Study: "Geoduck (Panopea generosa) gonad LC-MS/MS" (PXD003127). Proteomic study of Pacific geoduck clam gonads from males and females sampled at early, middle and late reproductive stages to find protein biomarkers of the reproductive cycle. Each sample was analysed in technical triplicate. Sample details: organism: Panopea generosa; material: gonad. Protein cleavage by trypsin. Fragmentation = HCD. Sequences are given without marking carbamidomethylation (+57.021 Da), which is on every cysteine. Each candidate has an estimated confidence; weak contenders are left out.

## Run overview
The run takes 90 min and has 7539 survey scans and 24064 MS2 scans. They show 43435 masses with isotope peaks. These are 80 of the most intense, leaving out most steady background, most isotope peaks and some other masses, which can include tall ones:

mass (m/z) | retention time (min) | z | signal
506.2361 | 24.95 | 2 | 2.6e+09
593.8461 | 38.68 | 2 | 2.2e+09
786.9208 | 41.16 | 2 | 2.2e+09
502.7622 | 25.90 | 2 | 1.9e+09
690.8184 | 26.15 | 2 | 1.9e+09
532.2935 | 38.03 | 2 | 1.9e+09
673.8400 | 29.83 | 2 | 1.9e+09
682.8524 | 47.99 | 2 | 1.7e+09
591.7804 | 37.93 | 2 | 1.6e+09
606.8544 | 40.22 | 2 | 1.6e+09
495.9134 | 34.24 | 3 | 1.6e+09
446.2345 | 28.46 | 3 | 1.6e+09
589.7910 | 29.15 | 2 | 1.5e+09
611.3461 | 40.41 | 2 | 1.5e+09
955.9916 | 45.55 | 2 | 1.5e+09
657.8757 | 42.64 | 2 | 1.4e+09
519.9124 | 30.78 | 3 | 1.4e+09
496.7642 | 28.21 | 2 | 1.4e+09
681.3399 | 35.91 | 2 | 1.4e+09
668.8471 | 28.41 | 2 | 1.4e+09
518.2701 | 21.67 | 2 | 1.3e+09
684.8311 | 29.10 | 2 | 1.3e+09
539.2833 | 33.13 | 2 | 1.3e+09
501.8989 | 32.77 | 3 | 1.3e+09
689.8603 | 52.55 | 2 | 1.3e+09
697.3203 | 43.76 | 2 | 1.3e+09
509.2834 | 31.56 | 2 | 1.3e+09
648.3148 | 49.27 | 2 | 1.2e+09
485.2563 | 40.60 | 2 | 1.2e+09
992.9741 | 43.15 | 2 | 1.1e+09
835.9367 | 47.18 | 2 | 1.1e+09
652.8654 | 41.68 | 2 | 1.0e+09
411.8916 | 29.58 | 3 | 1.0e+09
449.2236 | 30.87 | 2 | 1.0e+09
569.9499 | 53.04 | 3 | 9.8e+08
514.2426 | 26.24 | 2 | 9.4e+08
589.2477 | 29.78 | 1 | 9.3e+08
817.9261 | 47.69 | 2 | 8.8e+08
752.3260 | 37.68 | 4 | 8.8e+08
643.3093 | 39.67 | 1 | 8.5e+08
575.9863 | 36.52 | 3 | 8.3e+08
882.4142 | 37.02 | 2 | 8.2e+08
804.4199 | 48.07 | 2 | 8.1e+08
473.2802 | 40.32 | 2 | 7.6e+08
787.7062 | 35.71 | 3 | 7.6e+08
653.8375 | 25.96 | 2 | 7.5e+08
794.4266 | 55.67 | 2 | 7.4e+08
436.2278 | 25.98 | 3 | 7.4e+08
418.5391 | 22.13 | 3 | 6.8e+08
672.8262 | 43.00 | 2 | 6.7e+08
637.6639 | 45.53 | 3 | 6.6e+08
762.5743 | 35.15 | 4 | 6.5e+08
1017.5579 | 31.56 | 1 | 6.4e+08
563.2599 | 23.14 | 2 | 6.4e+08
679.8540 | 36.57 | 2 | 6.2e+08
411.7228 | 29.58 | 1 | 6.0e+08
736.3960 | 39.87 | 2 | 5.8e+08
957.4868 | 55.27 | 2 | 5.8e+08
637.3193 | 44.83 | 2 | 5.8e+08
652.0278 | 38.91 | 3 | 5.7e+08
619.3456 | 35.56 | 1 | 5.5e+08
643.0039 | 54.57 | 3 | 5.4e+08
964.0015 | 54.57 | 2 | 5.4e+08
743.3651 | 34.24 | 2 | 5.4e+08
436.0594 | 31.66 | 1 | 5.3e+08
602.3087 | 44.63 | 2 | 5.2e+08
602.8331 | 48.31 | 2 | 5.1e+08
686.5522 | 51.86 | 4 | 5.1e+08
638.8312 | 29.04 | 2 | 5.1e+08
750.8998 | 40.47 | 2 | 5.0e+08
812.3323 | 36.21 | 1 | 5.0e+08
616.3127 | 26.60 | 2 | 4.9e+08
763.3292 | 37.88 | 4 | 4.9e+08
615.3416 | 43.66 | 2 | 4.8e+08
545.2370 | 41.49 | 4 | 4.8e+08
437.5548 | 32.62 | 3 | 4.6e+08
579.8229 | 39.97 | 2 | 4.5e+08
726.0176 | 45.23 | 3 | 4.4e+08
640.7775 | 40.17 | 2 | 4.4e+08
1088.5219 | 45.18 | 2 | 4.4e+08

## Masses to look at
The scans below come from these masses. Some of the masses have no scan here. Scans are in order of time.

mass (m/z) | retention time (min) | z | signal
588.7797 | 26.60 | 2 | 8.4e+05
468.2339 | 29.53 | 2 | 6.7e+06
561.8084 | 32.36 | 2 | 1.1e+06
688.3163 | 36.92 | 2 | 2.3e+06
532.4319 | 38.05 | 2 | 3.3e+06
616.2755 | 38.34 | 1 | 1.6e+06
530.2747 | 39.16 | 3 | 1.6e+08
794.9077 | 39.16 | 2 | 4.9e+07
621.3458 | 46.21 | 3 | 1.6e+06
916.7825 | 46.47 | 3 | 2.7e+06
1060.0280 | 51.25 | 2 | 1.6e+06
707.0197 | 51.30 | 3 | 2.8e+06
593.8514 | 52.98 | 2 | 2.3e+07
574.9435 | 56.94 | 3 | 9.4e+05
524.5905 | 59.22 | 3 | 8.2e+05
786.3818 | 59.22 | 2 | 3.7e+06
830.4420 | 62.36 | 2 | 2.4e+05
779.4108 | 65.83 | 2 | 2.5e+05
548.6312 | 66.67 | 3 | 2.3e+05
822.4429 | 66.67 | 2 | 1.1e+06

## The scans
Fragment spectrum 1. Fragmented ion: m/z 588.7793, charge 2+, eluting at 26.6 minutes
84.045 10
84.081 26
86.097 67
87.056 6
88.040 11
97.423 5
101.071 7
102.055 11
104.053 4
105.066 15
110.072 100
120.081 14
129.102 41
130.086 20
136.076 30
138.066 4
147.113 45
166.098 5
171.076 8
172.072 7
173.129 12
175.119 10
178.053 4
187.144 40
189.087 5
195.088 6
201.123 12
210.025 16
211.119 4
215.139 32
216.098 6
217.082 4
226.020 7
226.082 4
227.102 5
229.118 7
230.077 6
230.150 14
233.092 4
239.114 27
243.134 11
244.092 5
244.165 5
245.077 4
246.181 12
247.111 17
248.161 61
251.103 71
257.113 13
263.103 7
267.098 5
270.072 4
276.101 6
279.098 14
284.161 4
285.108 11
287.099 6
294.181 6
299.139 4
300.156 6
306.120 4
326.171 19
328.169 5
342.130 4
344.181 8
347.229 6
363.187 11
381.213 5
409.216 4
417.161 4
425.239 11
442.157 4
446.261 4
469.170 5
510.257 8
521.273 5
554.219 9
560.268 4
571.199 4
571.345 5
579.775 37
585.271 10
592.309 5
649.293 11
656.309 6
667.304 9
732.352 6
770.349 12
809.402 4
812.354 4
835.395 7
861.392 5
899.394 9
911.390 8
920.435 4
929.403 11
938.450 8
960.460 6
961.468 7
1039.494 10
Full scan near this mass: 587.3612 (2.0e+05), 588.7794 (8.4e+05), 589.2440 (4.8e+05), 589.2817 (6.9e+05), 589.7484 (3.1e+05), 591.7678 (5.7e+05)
ID: HTEGEIFDTK
Certainty: near certain, 99%
Alternatives: none close
Fragment annotation: 84.045 -> imm(E-H2O); 84.081 -> imm(K-NH3); 86.097 -> imm(L/I); 88.040 -> imm(D); 102.055 -> imm(E); 110.072 -> imm(H); 120.081 -> imm(F); 129.102 -> y1-H2O; 130.086 -> y1-NH3; 147.113 -> y1; 211.119 -> a2; 230.150 -> y2-H2O; 239.114 -> b2; 248.161 -> y2; 300.156 -> int. GEI; 363.187 -> y3; 417.161 -> int. TEGE; 510.257 -> y4; 554.219 -> b5; 579.775 -> parent-H2O++; 649.293 -> b6-H2O; 667.304 -> b6; 809.402 -> y7; 911.390 -> b8-H2O; 920.435 -> y8-H2O; 929.403 -> b8; 938.450 -> y8; 1039.494 -> y9

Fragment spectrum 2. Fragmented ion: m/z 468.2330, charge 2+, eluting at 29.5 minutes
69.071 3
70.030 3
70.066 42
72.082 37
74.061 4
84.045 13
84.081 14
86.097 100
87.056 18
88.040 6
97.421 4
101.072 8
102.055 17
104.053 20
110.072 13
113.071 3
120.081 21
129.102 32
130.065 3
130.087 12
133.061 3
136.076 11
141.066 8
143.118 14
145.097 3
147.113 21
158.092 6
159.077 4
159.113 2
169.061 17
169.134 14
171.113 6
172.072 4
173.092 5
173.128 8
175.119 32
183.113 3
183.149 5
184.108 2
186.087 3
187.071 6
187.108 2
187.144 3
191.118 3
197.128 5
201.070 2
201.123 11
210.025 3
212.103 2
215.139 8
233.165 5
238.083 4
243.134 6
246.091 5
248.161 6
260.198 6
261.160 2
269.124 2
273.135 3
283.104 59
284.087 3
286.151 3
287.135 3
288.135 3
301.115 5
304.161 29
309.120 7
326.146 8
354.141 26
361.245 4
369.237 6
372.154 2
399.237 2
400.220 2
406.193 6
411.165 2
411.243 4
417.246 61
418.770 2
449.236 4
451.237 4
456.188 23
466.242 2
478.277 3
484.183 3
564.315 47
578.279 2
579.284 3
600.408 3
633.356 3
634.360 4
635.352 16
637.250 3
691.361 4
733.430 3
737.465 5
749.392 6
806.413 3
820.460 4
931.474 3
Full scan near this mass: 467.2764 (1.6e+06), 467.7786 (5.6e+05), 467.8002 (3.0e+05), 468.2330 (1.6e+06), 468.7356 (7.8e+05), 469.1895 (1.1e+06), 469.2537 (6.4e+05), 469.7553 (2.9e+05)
ID: EGGQFLER
Certainty: very likely, 90%
Alternatives: none close
Fragment annotation: 84.045 -> imm(E-H2O); 86.097 -> imm(L/I); 101.072 -> imm(Q); 102.055 -> a1; 120.081 -> imm(F); 158.092 -> y1-NH3; 159.077 -> a2; 169.061 -> b2-H2O; 175.119 -> y1; 187.071 -> b2; 286.151 -> y2-H2O; 287.135 -> y2-NH3; 304.161 -> y2; 354.141 -> b4-H2O; 372.154 -> b4; 399.237 -> y3-H2O; 400.220 -> y3-NH3; 417.246 -> y3; 564.315 -> y4; 749.392 -> y6; 806.413 -> y7

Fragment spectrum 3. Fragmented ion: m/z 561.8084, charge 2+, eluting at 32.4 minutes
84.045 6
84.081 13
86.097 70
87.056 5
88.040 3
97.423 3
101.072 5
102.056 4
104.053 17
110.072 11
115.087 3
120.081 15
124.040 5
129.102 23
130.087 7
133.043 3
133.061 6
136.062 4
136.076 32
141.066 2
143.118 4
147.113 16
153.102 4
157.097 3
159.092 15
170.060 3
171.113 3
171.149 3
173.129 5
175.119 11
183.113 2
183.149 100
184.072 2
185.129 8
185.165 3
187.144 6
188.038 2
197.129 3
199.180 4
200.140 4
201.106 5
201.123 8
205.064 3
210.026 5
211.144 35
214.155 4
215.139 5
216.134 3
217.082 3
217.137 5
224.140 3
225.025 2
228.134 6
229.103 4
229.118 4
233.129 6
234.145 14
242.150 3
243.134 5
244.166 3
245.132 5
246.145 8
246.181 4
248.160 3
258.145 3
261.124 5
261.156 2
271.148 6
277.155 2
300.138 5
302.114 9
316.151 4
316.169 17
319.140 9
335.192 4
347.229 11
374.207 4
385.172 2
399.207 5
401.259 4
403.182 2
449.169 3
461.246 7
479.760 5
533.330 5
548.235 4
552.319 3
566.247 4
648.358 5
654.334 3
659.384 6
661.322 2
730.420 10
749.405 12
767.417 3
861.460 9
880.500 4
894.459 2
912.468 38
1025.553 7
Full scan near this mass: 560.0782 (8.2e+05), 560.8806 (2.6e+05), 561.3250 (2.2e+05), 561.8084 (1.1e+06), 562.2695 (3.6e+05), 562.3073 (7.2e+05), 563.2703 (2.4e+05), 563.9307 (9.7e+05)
ID: PIYTDSVISK
Certainty: near certain, 99%
Alternatives: none close
Fragment annotation: 84.081 -> imm(K-NH3); 86.097 -> imm(L/I); 88.040 -> imm(D); 129.102 -> y1-H2O; 130.087 -> y1-NH3; 136.076 -> imm(Y); 147.113 -> y1; 173.129 -> int. IS-CO; 183.113 -> int. IS-H2O; 183.149 -> a2; 201.123 -> int. IS; 211.144 -> b2; 216.134 -> y2-H2O; 217.082 -> int. TD; 234.145 -> y2; 277.155 -> int. IY; 316.169 -> y6-NH3++; 347.229 -> y3; 374.207 -> b3; 403.182 -> int. TDSV; 533.330 -> y5; 648.358 -> y6; 749.405 -> y7; 894.459 -> y8-H2O; 912.468 -> y8; 1025.553 -> y9

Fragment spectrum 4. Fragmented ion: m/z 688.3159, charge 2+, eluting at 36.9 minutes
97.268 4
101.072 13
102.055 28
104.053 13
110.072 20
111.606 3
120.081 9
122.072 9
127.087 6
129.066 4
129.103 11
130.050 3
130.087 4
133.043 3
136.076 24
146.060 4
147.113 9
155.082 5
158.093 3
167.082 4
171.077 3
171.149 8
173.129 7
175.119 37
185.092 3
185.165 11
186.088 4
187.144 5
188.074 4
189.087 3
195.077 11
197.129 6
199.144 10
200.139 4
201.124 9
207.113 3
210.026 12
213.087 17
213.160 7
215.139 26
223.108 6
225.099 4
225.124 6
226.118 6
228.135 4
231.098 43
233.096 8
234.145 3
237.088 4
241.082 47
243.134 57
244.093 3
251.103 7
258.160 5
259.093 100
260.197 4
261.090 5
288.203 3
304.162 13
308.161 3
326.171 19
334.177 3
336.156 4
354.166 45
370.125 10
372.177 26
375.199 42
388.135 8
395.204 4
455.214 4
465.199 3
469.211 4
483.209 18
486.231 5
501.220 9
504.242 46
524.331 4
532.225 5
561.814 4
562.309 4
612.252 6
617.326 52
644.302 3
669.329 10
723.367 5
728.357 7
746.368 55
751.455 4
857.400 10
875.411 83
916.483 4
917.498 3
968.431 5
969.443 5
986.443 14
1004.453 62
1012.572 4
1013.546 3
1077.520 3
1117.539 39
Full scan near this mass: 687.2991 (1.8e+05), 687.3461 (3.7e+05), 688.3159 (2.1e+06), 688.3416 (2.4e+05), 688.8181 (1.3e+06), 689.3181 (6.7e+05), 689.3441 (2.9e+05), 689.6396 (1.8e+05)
ID: EELEEELEAER
Certainty: likely, 80%
Alternatives: EELEEEIEAER, long shot, 20%
These differ only by I and L, which have the same mass.
Fragment annotation, taking the likeliest candidate: 102.055 -> a1; 158.093 -> y1-NH3; 175.119 -> y1; 215.139 -> int. EL-CO; 225.124 -> int. EL-H2O; 231.098 -> a2; 241.082 -> b2-H2O; 243.134 -> int. EL; 259.093 -> b2; 304.162 -> y2; 354.166 -> b3-H2O; 370.125 -> int. EEE-H2O; 372.177 -> b3; 375.199 -> y3; 388.135 -> int. EEE; 483.209 -> b4-H2O; 486.231 -> y4-H2O; 501.220 -> b4; 504.242 -> y4; 612.252 -> b5-H2O; 617.326 -> y5; 728.357 -> y6-H2O; 746.368 -> y6; 857.400 -> y7-H2O; 875.411 -> y7; 986.443 -> y8-H2O; 1004.453 -> y8; 1117.539 -> y9

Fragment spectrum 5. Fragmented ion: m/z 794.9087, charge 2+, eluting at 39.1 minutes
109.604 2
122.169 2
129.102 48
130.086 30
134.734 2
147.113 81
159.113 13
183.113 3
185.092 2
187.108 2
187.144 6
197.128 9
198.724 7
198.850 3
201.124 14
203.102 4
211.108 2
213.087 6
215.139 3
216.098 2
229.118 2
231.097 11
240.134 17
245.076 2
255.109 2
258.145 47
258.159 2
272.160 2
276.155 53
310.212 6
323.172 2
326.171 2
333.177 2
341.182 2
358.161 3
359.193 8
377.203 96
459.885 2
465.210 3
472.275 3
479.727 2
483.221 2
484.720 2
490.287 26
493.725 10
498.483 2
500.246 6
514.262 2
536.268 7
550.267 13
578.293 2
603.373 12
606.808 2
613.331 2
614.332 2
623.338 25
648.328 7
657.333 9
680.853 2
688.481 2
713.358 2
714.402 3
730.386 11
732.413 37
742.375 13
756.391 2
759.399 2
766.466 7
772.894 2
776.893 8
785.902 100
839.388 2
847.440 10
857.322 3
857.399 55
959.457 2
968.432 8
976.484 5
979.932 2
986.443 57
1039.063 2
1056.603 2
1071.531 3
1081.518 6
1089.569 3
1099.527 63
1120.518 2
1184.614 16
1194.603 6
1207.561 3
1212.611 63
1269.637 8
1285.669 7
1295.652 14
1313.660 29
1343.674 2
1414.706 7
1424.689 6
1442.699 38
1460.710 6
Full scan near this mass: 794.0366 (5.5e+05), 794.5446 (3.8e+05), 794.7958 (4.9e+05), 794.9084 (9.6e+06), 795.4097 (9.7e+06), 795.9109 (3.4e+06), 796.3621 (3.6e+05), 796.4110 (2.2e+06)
ID: EVDRLEDELLTEK
Certainty: near certain, 99%
Alternatives: none close
Fragment annotation: 129.102 -> y1-H2O; 130.086 -> y1-NH3; 147.113 -> y1; 187.144 -> int. LT-CO; 197.128 -> int. LT-H2O; 201.124 -> a2; 203.102 -> int. TE-CO; 211.108 -> b2-H2O; 213.087 -> int. TE-H2O; 215.139 -> int. LT; 229.118 -> b2; 231.097 -> int. TE; 245.076 -> int. ED; 258.145 -> y2-H2O; 276.155 -> y2; 358.161 -> int. LED; 359.193 -> y3-H2O; 377.203 -> y3; 472.275 -> y4-H2O; 483.221 -> b4-NH3; 484.720 -> b8-H2O++; 490.287 -> y4; 493.725 -> b8++; 500.246 -> b4; 514.262 -> int. DRLE; 550.267 -> b9++; 603.373 -> y5; 606.808 -> b10++; 613.331 -> b5; 614.332 -> y10-H2O++; 623.338 -> y10++; 648.328 -> b11-H2O++; 657.333 -> b11++; 680.853 -> y11++; 714.402 -> y6-H2O; 730.386 -> y12++; 732.413 -> y6; 742.375 -> b6; 785.902 -> parent-H2O++; 839.388 -> b7-H2O; 847.440 -> y7; 857.399 -> b7; 959.457 -> y8-NH3; 968.432 -> b8-H2O; 976.484 -> y8; 986.443 -> b8; 1071.531 -> a9; 1081.518 -> b9-H2O; 1089.569 -> y9; 1099.527 -> b9; 1184.614 -> a10; 1194.603 -> b10-H2O; 1212.611 -> b10; 1285.669 -> a11; 1295.652 -> b11-H2O; 1313.660 -> b11; 1343.674 -> y11-NH3; 1414.706 -> a12; 1424.689 -> b12-H2O; 1442.699 -> b12

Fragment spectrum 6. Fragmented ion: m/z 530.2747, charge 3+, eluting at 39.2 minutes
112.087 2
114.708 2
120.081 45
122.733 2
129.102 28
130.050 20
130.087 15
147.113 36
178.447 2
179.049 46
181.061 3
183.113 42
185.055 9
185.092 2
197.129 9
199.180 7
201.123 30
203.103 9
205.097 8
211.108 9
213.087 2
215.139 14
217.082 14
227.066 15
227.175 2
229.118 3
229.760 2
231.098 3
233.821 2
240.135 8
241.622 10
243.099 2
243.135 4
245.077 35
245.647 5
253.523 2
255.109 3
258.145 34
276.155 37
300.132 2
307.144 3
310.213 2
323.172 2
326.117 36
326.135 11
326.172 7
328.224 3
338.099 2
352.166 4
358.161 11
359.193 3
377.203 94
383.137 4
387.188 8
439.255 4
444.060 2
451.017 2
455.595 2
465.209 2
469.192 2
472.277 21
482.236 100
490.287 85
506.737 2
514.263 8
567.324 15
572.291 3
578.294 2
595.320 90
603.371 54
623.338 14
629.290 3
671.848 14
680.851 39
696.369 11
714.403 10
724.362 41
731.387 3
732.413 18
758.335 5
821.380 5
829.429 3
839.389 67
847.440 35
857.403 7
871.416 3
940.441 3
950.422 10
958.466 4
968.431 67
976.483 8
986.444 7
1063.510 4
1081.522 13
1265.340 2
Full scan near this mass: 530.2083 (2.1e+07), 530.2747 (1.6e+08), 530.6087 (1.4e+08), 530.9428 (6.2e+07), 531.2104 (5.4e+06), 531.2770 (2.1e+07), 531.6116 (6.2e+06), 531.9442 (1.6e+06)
Same neutral mass as scan 5, at another charge and at about the same time. Recurring here: that scan's y3, y4, y5, y6, y7, y8, y10++ and y11++.
ID: EVDRLEDELLTEK
Certainty: near certain, 99%
Alternatives: none close
Fragment annotation: 112.087 -> imm(R-NH3); 129.102 -> y1-H2O; 130.087 -> y1-NH3; 147.113 -> y1; 197.129 -> int. LT-H2O; 199.180 -> int. LL-CO; 201.123 -> a2; 203.103 -> int. TE-CO; 211.108 -> b2-H2O; 213.087 -> int. TE-H2O; 215.139 -> int. LT; 217.082 -> int. ED-CO; 227.066 -> int. ED-H2O; 227.175 -> int. LL; 229.118 -> b2; 231.098 -> int. TE; 241.622 -> b4-H2O++; 243.135 -> int. LE; 245.077 -> int. ED; 245.647 -> y4++; 258.145 -> y2-H2O; 276.155 -> y2; 310.213 -> int. LLT-H2O; 326.135 -> b3-H2O; 328.224 -> int. LLT; 358.161 -> int. LED; 359.193 -> y3-H2O; 377.203 -> y3; 472.277 -> y4-H2O; 482.236 -> b4-H2O; 490.287 -> y4; 514.263 -> int. DRLE; 595.320 -> b5-H2O; 603.371 -> y5; 623.338 -> y10++; 671.848 -> y11-H2O++; 680.851 -> y11++; 714.403 -> y6-H2O; 724.362 -> b6-H2O; 732.413 -> y6; 829.429 -> y7-H2O; 839.389 -> b7-H2O; 847.440 -> y7; 857.403 -> b7; 958.466 -> y8-H2O; 968.431 -> b8-H2O; 976.483 -> y8; 986.444 -> b8; 1081.522 -> b9-H2O

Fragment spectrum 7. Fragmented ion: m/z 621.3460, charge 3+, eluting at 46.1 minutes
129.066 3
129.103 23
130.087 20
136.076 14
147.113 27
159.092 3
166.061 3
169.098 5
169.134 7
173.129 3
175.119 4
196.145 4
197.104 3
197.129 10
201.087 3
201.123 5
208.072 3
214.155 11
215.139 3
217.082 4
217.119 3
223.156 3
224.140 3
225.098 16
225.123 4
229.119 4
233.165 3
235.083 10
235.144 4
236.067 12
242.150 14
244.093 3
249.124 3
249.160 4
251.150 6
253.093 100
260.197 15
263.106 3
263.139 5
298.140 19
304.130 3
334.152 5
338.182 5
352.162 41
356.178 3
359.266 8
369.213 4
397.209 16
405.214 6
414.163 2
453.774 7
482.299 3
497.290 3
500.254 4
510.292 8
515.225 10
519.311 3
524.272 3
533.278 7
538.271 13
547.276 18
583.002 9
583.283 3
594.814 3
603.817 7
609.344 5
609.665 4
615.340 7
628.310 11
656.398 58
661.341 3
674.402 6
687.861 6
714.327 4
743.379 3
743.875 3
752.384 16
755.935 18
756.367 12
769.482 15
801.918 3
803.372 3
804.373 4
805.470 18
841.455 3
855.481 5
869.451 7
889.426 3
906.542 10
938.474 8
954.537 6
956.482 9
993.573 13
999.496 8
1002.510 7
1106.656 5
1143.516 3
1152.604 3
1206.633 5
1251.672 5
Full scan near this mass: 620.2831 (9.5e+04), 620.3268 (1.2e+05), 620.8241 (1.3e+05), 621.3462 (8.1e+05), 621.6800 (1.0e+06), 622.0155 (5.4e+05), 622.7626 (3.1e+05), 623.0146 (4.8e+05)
ID: DHVYLQLSHLPAEVLK
Certainty: near certain, 99%
Alternatives: none close
Fragment annotation: 129.103 -> y1-H2O; 130.087 -> y1-NH3; 136.076 -> imm(Y); 147.113 -> y1; 169.098 -> int. PA; 173.129 -> int. LS-CO; 201.087 -> int. AE; 201.123 -> int. LS; 214.155 -> int. LQ-CO; 223.156 -> int. HL-CO; 225.098 -> a2; 229.119 -> int. EV; 235.083 -> b2-H2O; 235.144 -> int. VY-CO; 242.150 -> int. LQ; 251.150 -> int. HL; 253.093 -> b2; 260.197 -> y2; 263.139 -> int. VY; 298.140 -> int. PAE; 334.152 -> b3-H2O; 338.182 -> int. LSH; 352.162 -> b3; 359.266 -> y3; 397.209 -> int. PAEV; 405.214 -> int. YLQ; 453.774 -> y8++; 497.290 -> y9++; 510.292 -> int. PAEVL; 515.225 -> b4; 538.271 -> b9-H2O++; 547.276 -> b9++; 583.002 -> y15+++; 594.814 -> b10-H2O++; 603.817 -> b10++; 609.344 -> y11-NH3++; 615.340 -> parent-H2O+++; 628.310 -> b5; 656.398 -> y6; 674.402 -> y12++; 687.861 -> b12++; 743.379 -> b13-H2O++; 743.875 -> b13-NH3++; 752.384 -> b13++; 755.935 -> y13++; 756.367 -> b6; 769.482 -> y7; 801.918 -> b14++; 805.470 -> y14++; 841.455 -> a7; 869.451 -> b7; 906.542 -> y8; 938.474 -> b8-H2O; 956.482 -> b8; 993.573 -> y9; 1106.656 -> y10; 1206.633 -> b10

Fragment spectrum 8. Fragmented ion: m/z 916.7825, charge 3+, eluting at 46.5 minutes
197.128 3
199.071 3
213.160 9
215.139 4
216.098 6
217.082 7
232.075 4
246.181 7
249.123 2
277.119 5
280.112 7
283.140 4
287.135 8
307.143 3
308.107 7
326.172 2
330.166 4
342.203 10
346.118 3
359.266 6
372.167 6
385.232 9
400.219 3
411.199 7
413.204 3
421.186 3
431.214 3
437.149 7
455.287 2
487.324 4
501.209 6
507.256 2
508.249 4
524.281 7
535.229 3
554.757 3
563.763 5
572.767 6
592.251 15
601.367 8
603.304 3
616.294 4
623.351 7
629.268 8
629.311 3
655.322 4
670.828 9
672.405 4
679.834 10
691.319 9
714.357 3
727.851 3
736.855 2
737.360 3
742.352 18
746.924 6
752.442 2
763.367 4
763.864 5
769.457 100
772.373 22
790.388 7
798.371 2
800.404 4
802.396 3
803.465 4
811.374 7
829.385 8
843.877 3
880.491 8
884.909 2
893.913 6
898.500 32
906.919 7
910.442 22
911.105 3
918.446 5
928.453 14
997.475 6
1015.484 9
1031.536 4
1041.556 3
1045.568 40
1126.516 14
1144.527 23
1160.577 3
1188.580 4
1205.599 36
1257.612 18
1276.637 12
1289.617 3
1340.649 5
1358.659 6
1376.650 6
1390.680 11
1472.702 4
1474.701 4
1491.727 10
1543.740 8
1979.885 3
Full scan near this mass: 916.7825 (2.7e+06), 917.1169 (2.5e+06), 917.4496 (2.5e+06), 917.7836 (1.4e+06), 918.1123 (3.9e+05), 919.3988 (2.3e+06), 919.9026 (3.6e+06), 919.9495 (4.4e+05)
ID: no peptide assigned

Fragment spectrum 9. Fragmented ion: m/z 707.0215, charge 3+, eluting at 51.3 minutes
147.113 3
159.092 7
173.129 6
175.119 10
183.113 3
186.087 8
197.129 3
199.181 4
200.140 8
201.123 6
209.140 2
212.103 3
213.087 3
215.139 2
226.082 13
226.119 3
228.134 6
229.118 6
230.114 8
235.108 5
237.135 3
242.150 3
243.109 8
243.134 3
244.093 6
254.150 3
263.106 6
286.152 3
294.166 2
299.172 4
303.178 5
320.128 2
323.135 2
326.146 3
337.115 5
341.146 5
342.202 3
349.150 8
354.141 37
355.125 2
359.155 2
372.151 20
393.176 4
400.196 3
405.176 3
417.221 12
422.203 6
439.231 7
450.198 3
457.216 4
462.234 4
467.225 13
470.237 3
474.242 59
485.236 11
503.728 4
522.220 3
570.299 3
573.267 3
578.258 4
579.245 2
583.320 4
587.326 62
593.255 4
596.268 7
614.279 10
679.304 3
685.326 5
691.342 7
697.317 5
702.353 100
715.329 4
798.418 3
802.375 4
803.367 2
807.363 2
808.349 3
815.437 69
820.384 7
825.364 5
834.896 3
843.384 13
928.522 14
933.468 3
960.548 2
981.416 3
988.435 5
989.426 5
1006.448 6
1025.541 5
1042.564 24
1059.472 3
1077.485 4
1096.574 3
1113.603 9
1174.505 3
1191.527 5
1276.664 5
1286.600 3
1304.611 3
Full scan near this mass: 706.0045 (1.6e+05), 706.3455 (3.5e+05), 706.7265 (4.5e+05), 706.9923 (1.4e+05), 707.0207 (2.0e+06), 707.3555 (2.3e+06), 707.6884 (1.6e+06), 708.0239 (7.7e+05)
ID: Q[+0.9840]NQIETQYANLLDLGNQR
Certainty: likely, 80%
Alternatives: QN[+0.9840]QIETQYANLLDLGNQR, long shot, 15%; QNQ[+0.9840]IETQYANLLDLGNQR, long shot, 5%
The doubt is over which residue is modified.
Fragment annotation, taking the likeliest candidate: 175.119 -> y1; 186.087 -> int. AN; 200.140 -> int. NL-CO; 201.123 -> int. LD-CO; 212.103 -> int. TQ-H2O; 215.139 -> int. IE-CO; 226.082 -> b2-H2O; 228.134 -> int. NL; 229.118 -> int. LD; 230.114 -> int. TQ; 235.108 -> int. YA; 242.150 -> int. QI; 243.109 -> int. NQ; 243.134 -> int. IE; 244.093 -> b2; 286.152 -> y2-NH3; 294.166 -> y5++; 299.172 -> int. ANL; 303.178 -> y2; 341.146 -> int. ETQ-H2O; 342.202 -> int. LLD; 349.150 -> int. YAN; 354.141 -> b3-H2O; 355.125 -> b3-NH3; 359.155 -> int. ETQ; 372.151 -> b3; 393.176 -> int. TQY; 400.196 -> y3-NH3; 417.221 -> y3; 457.216 -> y4-NH3; 462.234 -> int. YANL; 467.225 -> b4-H2O; 474.242 -> y4; 485.236 -> b4; 522.220 -> int. ETQY; 570.299 -> y5-NH3; 587.326 -> y5; 596.268 -> b5-H2O; 614.279 -> b5; 685.326 -> y6-NH3; 697.317 -> b6-H2O; 702.353 -> y6; 715.329 -> b6; 798.418 -> y7-NH3; 815.437 -> y7; 843.384 -> b7; 928.522 -> y8; 988.435 -> b8-H2O; 989.426 -> b8-NH3; 1006.448 -> b8; 1025.541 -> y9-NH3; 1042.564 -> y9; 1059.472 -> b9-H2O; 1077.485 -> b9; 1096.574 -> y10-NH3; 1113.603 -> y10; 1174.505 -> b10-NH3; 1191.527 -> b10; 1276.664 -> y11; 1286.600 -> b11-H2O; 1304.611 -> b11

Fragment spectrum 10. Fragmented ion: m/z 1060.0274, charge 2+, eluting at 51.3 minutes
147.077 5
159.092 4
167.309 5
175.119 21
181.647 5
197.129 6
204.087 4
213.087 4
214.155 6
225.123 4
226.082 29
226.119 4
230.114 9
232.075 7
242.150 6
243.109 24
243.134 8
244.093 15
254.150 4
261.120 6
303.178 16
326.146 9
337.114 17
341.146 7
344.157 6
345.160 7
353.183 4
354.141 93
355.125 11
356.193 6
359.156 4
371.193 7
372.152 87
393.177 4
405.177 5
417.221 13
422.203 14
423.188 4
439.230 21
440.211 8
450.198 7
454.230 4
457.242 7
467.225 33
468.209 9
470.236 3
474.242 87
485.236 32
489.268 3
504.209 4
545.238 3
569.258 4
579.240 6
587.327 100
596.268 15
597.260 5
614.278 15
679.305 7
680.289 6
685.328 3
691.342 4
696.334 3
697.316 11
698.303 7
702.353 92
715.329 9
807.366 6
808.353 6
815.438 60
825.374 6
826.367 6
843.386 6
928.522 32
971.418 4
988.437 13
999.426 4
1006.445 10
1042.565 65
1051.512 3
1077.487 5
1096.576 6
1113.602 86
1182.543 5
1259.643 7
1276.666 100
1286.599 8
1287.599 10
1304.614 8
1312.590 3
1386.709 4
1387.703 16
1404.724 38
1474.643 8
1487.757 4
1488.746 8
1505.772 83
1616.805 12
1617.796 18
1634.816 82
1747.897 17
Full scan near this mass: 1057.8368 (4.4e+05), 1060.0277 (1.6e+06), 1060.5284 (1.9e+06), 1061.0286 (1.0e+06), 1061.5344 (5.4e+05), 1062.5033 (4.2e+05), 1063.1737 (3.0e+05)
ID: QN[+0.9840]QIETQYANLLDLGNQR
Certainty: toss-up, 60%
Alternatives: Q[+0.9840]NQIETQYANLLDLGNQR, long shot, 25%; QNQ[+0.9840]IETQYANLLDLGNQR, long shot, 10%
The doubt is over which residue is modified.
Fragment annotation, taking the likeliest candidate: 175.119 -> y1; 214.155 -> int. QI-CO; 225.123 -> int. IE-H2O; 226.082 -> b2-H2O; 230.114 -> int. TQ; 242.150 -> int. QI; 243.109 -> int. NQ; 243.134 -> int. IE; 244.093 -> b2; 303.178 -> y2; 341.146 -> int. ETQ-H2O; 344.157 -> a3; 353.183 -> int. QIE-H2O; 354.141 -> b3-H2O; 355.125 -> b3-NH3; 359.156 -> int. ETQ; 371.193 -> int. QIE; 372.152 -> b3; 393.177 -> int. TQY; 417.221 -> y3; 457.242 -> a4; 467.225 -> b4-H2O; 468.209 -> b4-NH3; 474.242 -> y4; 485.236 -> b4; 587.327 -> y5; 596.268 -> b5-H2O; 614.278 -> b5; 685.328 -> y6-NH3; 697.316 -> b6-H2O; 698.303 -> b6-NH3; 702.353 -> y6; 715.329 -> b6; 815.438 -> y7; 825.374 -> b7-H2O; 843.386 -> b7; 928.522 -> y8; 988.437 -> b8-H2O; 1006.445 -> b8; 1042.565 -> y9; 1051.512 -> parent-NH3++; 1077.487 -> b9; 1096.576 -> y10-NH3; 1113.602 -> y10; 1259.643 -> y11-NH3; 1276.666 -> y11; 1286.599 -> b11-H2O; 1287.599 -> b11-H2O isotope; 1304.614 -> b11; 1386.709 -> y12-H2O; 1387.703 -> y12-NH3; 1404.724 -> y12; 1487.757 -> y13-H2O; 1488.746 -> y13-NH3; 1505.772 -> y13; 1616.805 -> y14-H2O; 1617.796 -> y14-NH3; 1634.816 -> y14; 1747.897 -> y15

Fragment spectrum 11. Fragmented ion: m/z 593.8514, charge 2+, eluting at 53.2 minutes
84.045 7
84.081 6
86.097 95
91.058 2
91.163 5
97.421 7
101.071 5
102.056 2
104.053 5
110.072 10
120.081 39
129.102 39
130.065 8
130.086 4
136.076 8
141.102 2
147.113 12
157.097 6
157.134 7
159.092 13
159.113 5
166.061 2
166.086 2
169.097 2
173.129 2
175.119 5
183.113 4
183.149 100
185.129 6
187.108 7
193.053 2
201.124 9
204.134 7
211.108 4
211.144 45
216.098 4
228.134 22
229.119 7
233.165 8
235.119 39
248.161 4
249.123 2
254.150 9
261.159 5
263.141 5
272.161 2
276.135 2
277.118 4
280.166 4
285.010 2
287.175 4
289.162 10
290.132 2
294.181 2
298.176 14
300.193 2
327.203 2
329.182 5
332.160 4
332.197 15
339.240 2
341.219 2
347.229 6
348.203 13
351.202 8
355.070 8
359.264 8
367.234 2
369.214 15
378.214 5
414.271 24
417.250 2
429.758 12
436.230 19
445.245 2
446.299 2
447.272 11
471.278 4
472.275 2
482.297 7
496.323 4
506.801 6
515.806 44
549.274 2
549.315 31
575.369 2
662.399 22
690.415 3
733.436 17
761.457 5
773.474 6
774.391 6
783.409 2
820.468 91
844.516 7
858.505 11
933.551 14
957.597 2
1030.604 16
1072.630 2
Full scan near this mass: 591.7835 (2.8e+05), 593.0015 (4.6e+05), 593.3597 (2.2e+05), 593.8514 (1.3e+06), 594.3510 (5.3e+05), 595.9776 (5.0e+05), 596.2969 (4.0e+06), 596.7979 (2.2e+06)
ID: GVPISAIIFGGR
Certainty: toss-up, 50%
Alternatives: GVPISAILFGGR, toss-up, 50%
These differ only by I and L, which have the same mass.
Fragment annotation, taking the likeliest candidate: 86.097 -> imm(L/I); 120.081 -> imm(F); 129.102 -> a2; 157.097 -> b2; 157.134 -> int. AI-CO; 173.129 -> int. IS-CO; 175.119 -> y1; 183.113 -> int. IS-H2O; 183.149 -> int. PI-CO; 185.129 -> int. AI; 201.124 -> int. IS; 211.144 -> int. PI; 233.165 -> int. IF-CO; 254.150 -> b3; 261.159 -> int. IF; 272.161 -> int. ISA; 280.166 -> int. PIS-H2O; 289.162 -> y3; 298.176 -> int. PIS; 339.240 -> a4; 367.234 -> b4; 369.214 -> int. PISA; 436.230 -> y4; 482.297 -> int. PISAI; 506.801 -> y10-H2O++; 515.806 -> y10++; 549.315 -> y5; 662.399 -> y6; 733.436 -> y7; 820.468 -> y8; 933.551 -> y9; 1030.604 -> y10

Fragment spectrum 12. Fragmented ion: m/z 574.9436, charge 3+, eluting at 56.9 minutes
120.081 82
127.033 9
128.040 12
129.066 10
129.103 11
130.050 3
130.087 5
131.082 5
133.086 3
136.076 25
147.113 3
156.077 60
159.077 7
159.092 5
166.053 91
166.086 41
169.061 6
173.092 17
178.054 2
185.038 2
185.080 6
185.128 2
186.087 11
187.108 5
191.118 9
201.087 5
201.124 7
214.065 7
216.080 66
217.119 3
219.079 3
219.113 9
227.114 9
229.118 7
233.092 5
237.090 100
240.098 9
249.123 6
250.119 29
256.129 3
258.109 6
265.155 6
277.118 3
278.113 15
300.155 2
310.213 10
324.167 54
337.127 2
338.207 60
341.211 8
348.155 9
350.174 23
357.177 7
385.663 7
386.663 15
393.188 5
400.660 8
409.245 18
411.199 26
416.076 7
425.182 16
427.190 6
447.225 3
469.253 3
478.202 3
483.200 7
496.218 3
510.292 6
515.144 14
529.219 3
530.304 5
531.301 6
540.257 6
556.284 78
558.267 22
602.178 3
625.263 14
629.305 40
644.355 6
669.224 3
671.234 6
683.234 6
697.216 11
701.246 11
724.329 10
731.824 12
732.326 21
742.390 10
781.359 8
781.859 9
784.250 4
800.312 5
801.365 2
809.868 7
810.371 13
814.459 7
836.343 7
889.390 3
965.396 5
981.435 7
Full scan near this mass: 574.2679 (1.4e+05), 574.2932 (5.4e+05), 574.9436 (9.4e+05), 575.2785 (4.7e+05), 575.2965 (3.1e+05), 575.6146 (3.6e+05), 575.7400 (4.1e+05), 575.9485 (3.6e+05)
ID: NYFAEVEQIAFSPAH
Certainty: near certain, 99%
Alternatives: none close
Fragment annotation: 120.081 -> imm(F); 136.076 -> imm(Y); 156.077 -> y1; 227.114 -> y2; 250.119 -> a2; 256.129 -> int. SPA; 278.113 -> b2; 300.155 -> int. AEV; 324.167 -> y3; 348.155 -> int. FAE; 357.177 -> int. VEQ; 393.188 -> y4-H2O; 411.199 -> y4; 425.182 -> b3; 447.225 -> int. FAEV; 496.218 -> b4; 540.257 -> y5-H2O; 558.267 -> y5; 625.263 -> b5; 629.305 -> y6; 724.329 -> b6; 742.390 -> y7; 836.343 -> b7-NH3; 981.435 -> b8

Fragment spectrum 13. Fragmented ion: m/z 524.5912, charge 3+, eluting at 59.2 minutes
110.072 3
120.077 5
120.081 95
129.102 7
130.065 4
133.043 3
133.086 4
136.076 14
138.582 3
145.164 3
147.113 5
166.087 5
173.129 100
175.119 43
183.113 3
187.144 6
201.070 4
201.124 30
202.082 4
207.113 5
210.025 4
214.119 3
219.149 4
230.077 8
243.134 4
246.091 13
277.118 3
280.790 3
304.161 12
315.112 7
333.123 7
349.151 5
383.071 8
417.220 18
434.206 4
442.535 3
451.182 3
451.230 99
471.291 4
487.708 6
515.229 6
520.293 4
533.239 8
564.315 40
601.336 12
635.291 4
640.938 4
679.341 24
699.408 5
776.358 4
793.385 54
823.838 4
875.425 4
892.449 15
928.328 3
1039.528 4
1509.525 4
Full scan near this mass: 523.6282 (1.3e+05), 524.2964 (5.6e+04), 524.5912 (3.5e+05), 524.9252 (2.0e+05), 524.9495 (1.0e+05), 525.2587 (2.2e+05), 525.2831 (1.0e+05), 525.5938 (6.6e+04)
ID: SIMNSFVNDIFER
Certainty: near certain, 99%
Alternatives: none close
Fragment annotation: 120.081 -> imm(F); 173.129 -> a2; 175.119 -> y1; 183.113 -> b2-H2O; 201.124 -> b2; 202.082 -> int. NS; 214.119 -> int. VN; 230.077 -> int. ND; 246.091 -> int. MN; 277.118 -> int. FE; 304.161 -> y2; 315.112 -> int. MNS-H2O; 333.123 -> int. MNS; 349.151 -> int. NSF; 434.206 -> y3-NH3; 451.230 -> y3; 515.229 -> b5-H2O; 533.239 -> b5; 564.315 -> y4; 679.341 -> y5; 776.358 -> y6-NH3; 793.385 -> y6; 892.449 -> y7; 1039.528 -> y8

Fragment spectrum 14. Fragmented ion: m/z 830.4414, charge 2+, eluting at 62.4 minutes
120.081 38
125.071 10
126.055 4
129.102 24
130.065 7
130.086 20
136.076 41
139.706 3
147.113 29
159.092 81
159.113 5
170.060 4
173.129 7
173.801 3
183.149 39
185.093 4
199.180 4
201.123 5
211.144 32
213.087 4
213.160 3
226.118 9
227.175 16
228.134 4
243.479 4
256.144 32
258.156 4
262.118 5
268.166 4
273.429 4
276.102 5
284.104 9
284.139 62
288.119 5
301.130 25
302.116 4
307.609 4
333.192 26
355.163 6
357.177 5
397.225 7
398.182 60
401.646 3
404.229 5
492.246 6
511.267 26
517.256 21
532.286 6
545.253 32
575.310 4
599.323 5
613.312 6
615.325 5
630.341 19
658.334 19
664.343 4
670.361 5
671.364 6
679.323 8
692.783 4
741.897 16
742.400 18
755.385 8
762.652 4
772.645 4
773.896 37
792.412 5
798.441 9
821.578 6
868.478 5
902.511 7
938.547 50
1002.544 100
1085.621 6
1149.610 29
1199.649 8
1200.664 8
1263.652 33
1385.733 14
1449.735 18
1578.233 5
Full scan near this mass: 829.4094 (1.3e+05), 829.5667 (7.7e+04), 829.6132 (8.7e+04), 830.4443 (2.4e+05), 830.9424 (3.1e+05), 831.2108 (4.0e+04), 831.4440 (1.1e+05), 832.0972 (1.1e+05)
ID: IPWNFPLLM[+15.9949]QAWK
Certainty: near certain, 99%
Alternatives: none close
Fragment annotation: 120.081 -> imm(F); 129.102 -> y1-H2O; 130.086 -> y1-NH3; 147.113 -> y1; 159.092 -> imm(W); 183.149 -> a2; 199.180 -> int. LL-CO; 211.144 -> b2; 227.175 -> int. LL; 256.144 -> int. PW-CO; 262.118 -> int. NF; 276.102 -> int. M[+15.9949]Q; 284.139 -> int. PW; 301.130 -> int. WN; 333.192 -> y2; 397.225 -> b3; 398.182 -> int. PWN; 404.229 -> y3; 511.267 -> b4; 532.286 -> y4; 545.253 -> int. PWNF; 575.310 -> y9++; 599.323 -> int. PLLM[+15.9949]Q; 615.325 -> y5-CH4SO; 630.341 -> a5; 658.334 -> b5; 670.361 -> int. PLLM[+15.9949]QA; 679.323 -> y5; 741.897 -> y12-CH4SO++; 742.400 -> y12-CH4SO++ isotope; 755.385 -> b6; 773.896 -> y12++; 792.412 -> y6; 798.441 -> parent-CH4SO++; 868.478 -> b7; 938.547 -> y8-CH4SO; 1002.544 -> y8; 1085.621 -> y9-CH4SO; 1149.610 -> y9; 1199.649 -> y10-CH4SO; 1263.652 -> y10; 1385.733 -> y11-CH4SO; 1449.735 -> y11

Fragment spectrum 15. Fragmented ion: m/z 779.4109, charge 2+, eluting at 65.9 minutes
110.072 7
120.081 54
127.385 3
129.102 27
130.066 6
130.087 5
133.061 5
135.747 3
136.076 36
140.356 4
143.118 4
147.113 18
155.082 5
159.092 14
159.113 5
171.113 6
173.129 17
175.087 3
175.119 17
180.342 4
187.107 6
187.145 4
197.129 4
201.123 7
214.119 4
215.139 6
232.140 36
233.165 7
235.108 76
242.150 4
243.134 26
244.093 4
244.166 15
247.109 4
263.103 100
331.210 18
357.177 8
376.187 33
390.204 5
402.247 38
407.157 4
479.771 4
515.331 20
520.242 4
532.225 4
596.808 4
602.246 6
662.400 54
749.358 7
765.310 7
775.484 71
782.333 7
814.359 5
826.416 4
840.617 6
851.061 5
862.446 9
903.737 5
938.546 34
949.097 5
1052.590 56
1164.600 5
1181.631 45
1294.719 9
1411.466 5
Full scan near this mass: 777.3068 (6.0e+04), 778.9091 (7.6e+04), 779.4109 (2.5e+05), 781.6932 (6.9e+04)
ID: DFLENYIFLAVGR via the M+1 peak
Certainty: near certain, 99%
Alternatives: none close
Fragment annotation: 120.081 -> imm(F); 136.076 -> imm(Y); 143.118 -> int. AV-CO; 171.113 -> int. AV; 175.119 -> y1; 215.139 -> int. LE-CO; 232.140 -> y2; 235.108 -> a2; 243.134 -> int. LE; 244.093 -> int. EN; 263.103 -> b2; 331.210 -> y3; 357.177 -> int. LEN; 376.187 -> b3; 390.204 -> int. FLE; 402.247 -> y4; 407.157 -> int. ENY; 515.331 -> y5; 520.242 -> int. LENY; 602.246 -> b5-NH3; 662.400 -> y6; 765.310 -> b6-NH3; 775.484 -> y7; 782.333 -> b6; 938.546 -> y8; 1052.590 -> y9; 1164.600 -> y10-NH3; 1181.631 -> y10; 1294.719 -> y11

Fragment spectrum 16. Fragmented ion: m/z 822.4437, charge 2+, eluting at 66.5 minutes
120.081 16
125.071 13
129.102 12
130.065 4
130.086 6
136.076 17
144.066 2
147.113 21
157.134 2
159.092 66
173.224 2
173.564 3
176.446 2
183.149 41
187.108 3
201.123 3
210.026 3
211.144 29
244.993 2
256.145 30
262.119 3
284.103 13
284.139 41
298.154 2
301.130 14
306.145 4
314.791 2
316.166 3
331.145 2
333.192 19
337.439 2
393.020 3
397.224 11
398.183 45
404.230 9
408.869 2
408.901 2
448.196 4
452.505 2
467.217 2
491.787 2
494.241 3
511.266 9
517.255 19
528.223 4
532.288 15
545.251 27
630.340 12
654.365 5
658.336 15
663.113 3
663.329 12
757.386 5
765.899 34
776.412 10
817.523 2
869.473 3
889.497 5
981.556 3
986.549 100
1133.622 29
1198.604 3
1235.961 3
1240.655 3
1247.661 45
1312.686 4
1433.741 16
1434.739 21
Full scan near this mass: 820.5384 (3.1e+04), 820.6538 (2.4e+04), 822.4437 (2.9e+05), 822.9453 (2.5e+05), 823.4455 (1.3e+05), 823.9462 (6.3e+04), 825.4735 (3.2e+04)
Against scan 14, the neutral mass is about 16.00 Da lighter. The peaks in common include scan 14's b2, b3, b4, b5, y1, y2, y3 and y4. Moved by the same mass: scan 14's y5 to 663.329, y6 to 776.412, y8 to 986.549, y9 to 1133.622, y10 to 1247.661.
ID: IPWNFPLLMQAWK
Certainty: near certain, 99%
Alternatives: none close
Fragment annotation: 120.081 -> imm(F); 129.102 -> y1-H2O; 130.086 -> y1-NH3; 147.113 -> y1; 159.092 -> imm(W); 183.149 -> a2; 211.144 -> b2; 256.145 -> int. PW-CO; 262.119 -> int. NF; 284.139 -> int. PW; 301.130 -> int. WN; 316.166 -> y2-NH3; 331.145 -> int. MQA; 333.192 -> y2; 397.224 -> b3; 398.183 -> int. PWN; 404.230 -> y3; 448.196 -> int. WNF; 494.241 -> b4-NH3; 511.266 -> b4; 532.288 -> y4; 545.251 -> int. PWNF; 630.340 -> a5; 654.365 -> int. PLLMQA; 658.336 -> b5; 663.329 -> y5; 757.386 -> y12-NH3++; 765.899 -> y12++; 776.412 -> y6; 889.497 -> y7; 981.556 -> b8; 986.549 -> y8; 1133.622 -> y9; 1240.655 -> b10; 1247.661 -> y10; 1433.741 -> y11; 1434.739 -> y11 isotope

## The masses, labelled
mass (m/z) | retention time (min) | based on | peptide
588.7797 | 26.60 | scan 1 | HTEGEIFDTK
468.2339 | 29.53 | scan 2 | EGGQFLER
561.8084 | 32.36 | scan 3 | PIYTDSVISK
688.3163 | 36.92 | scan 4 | EELEEELEAER (I or L uncertain)
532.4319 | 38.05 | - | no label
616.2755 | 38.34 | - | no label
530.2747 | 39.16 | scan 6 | EVDRLEDELLTEK
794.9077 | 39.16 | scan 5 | EVDRLEDELLTEK
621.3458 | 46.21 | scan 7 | DHVYLQLSHLPAEVLK
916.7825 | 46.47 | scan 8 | no label
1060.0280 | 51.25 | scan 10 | QN[+0.9840]QIETQYANLLDLGNQR (site uncertain)
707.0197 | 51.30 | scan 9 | Q[+0.9840]NQIETQYANLLDLGNQR (site uncertain)
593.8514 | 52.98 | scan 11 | GVPISAIIFGGR (I or L uncertain)
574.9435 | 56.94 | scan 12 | NYFAEVEQIAFSPAH
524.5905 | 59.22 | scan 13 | SIMNSFVNDIFER
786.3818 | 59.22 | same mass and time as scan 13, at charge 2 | SIMNSFVNDIFER
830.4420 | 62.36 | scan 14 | IPWNFPLLM[+15.9949]QAWK
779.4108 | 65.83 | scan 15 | DFLENYIFLAVGR via the M+1 peak
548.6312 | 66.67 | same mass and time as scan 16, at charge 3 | IPWNFPLLMQAWK
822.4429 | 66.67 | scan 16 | IPWNFPLLMQAWK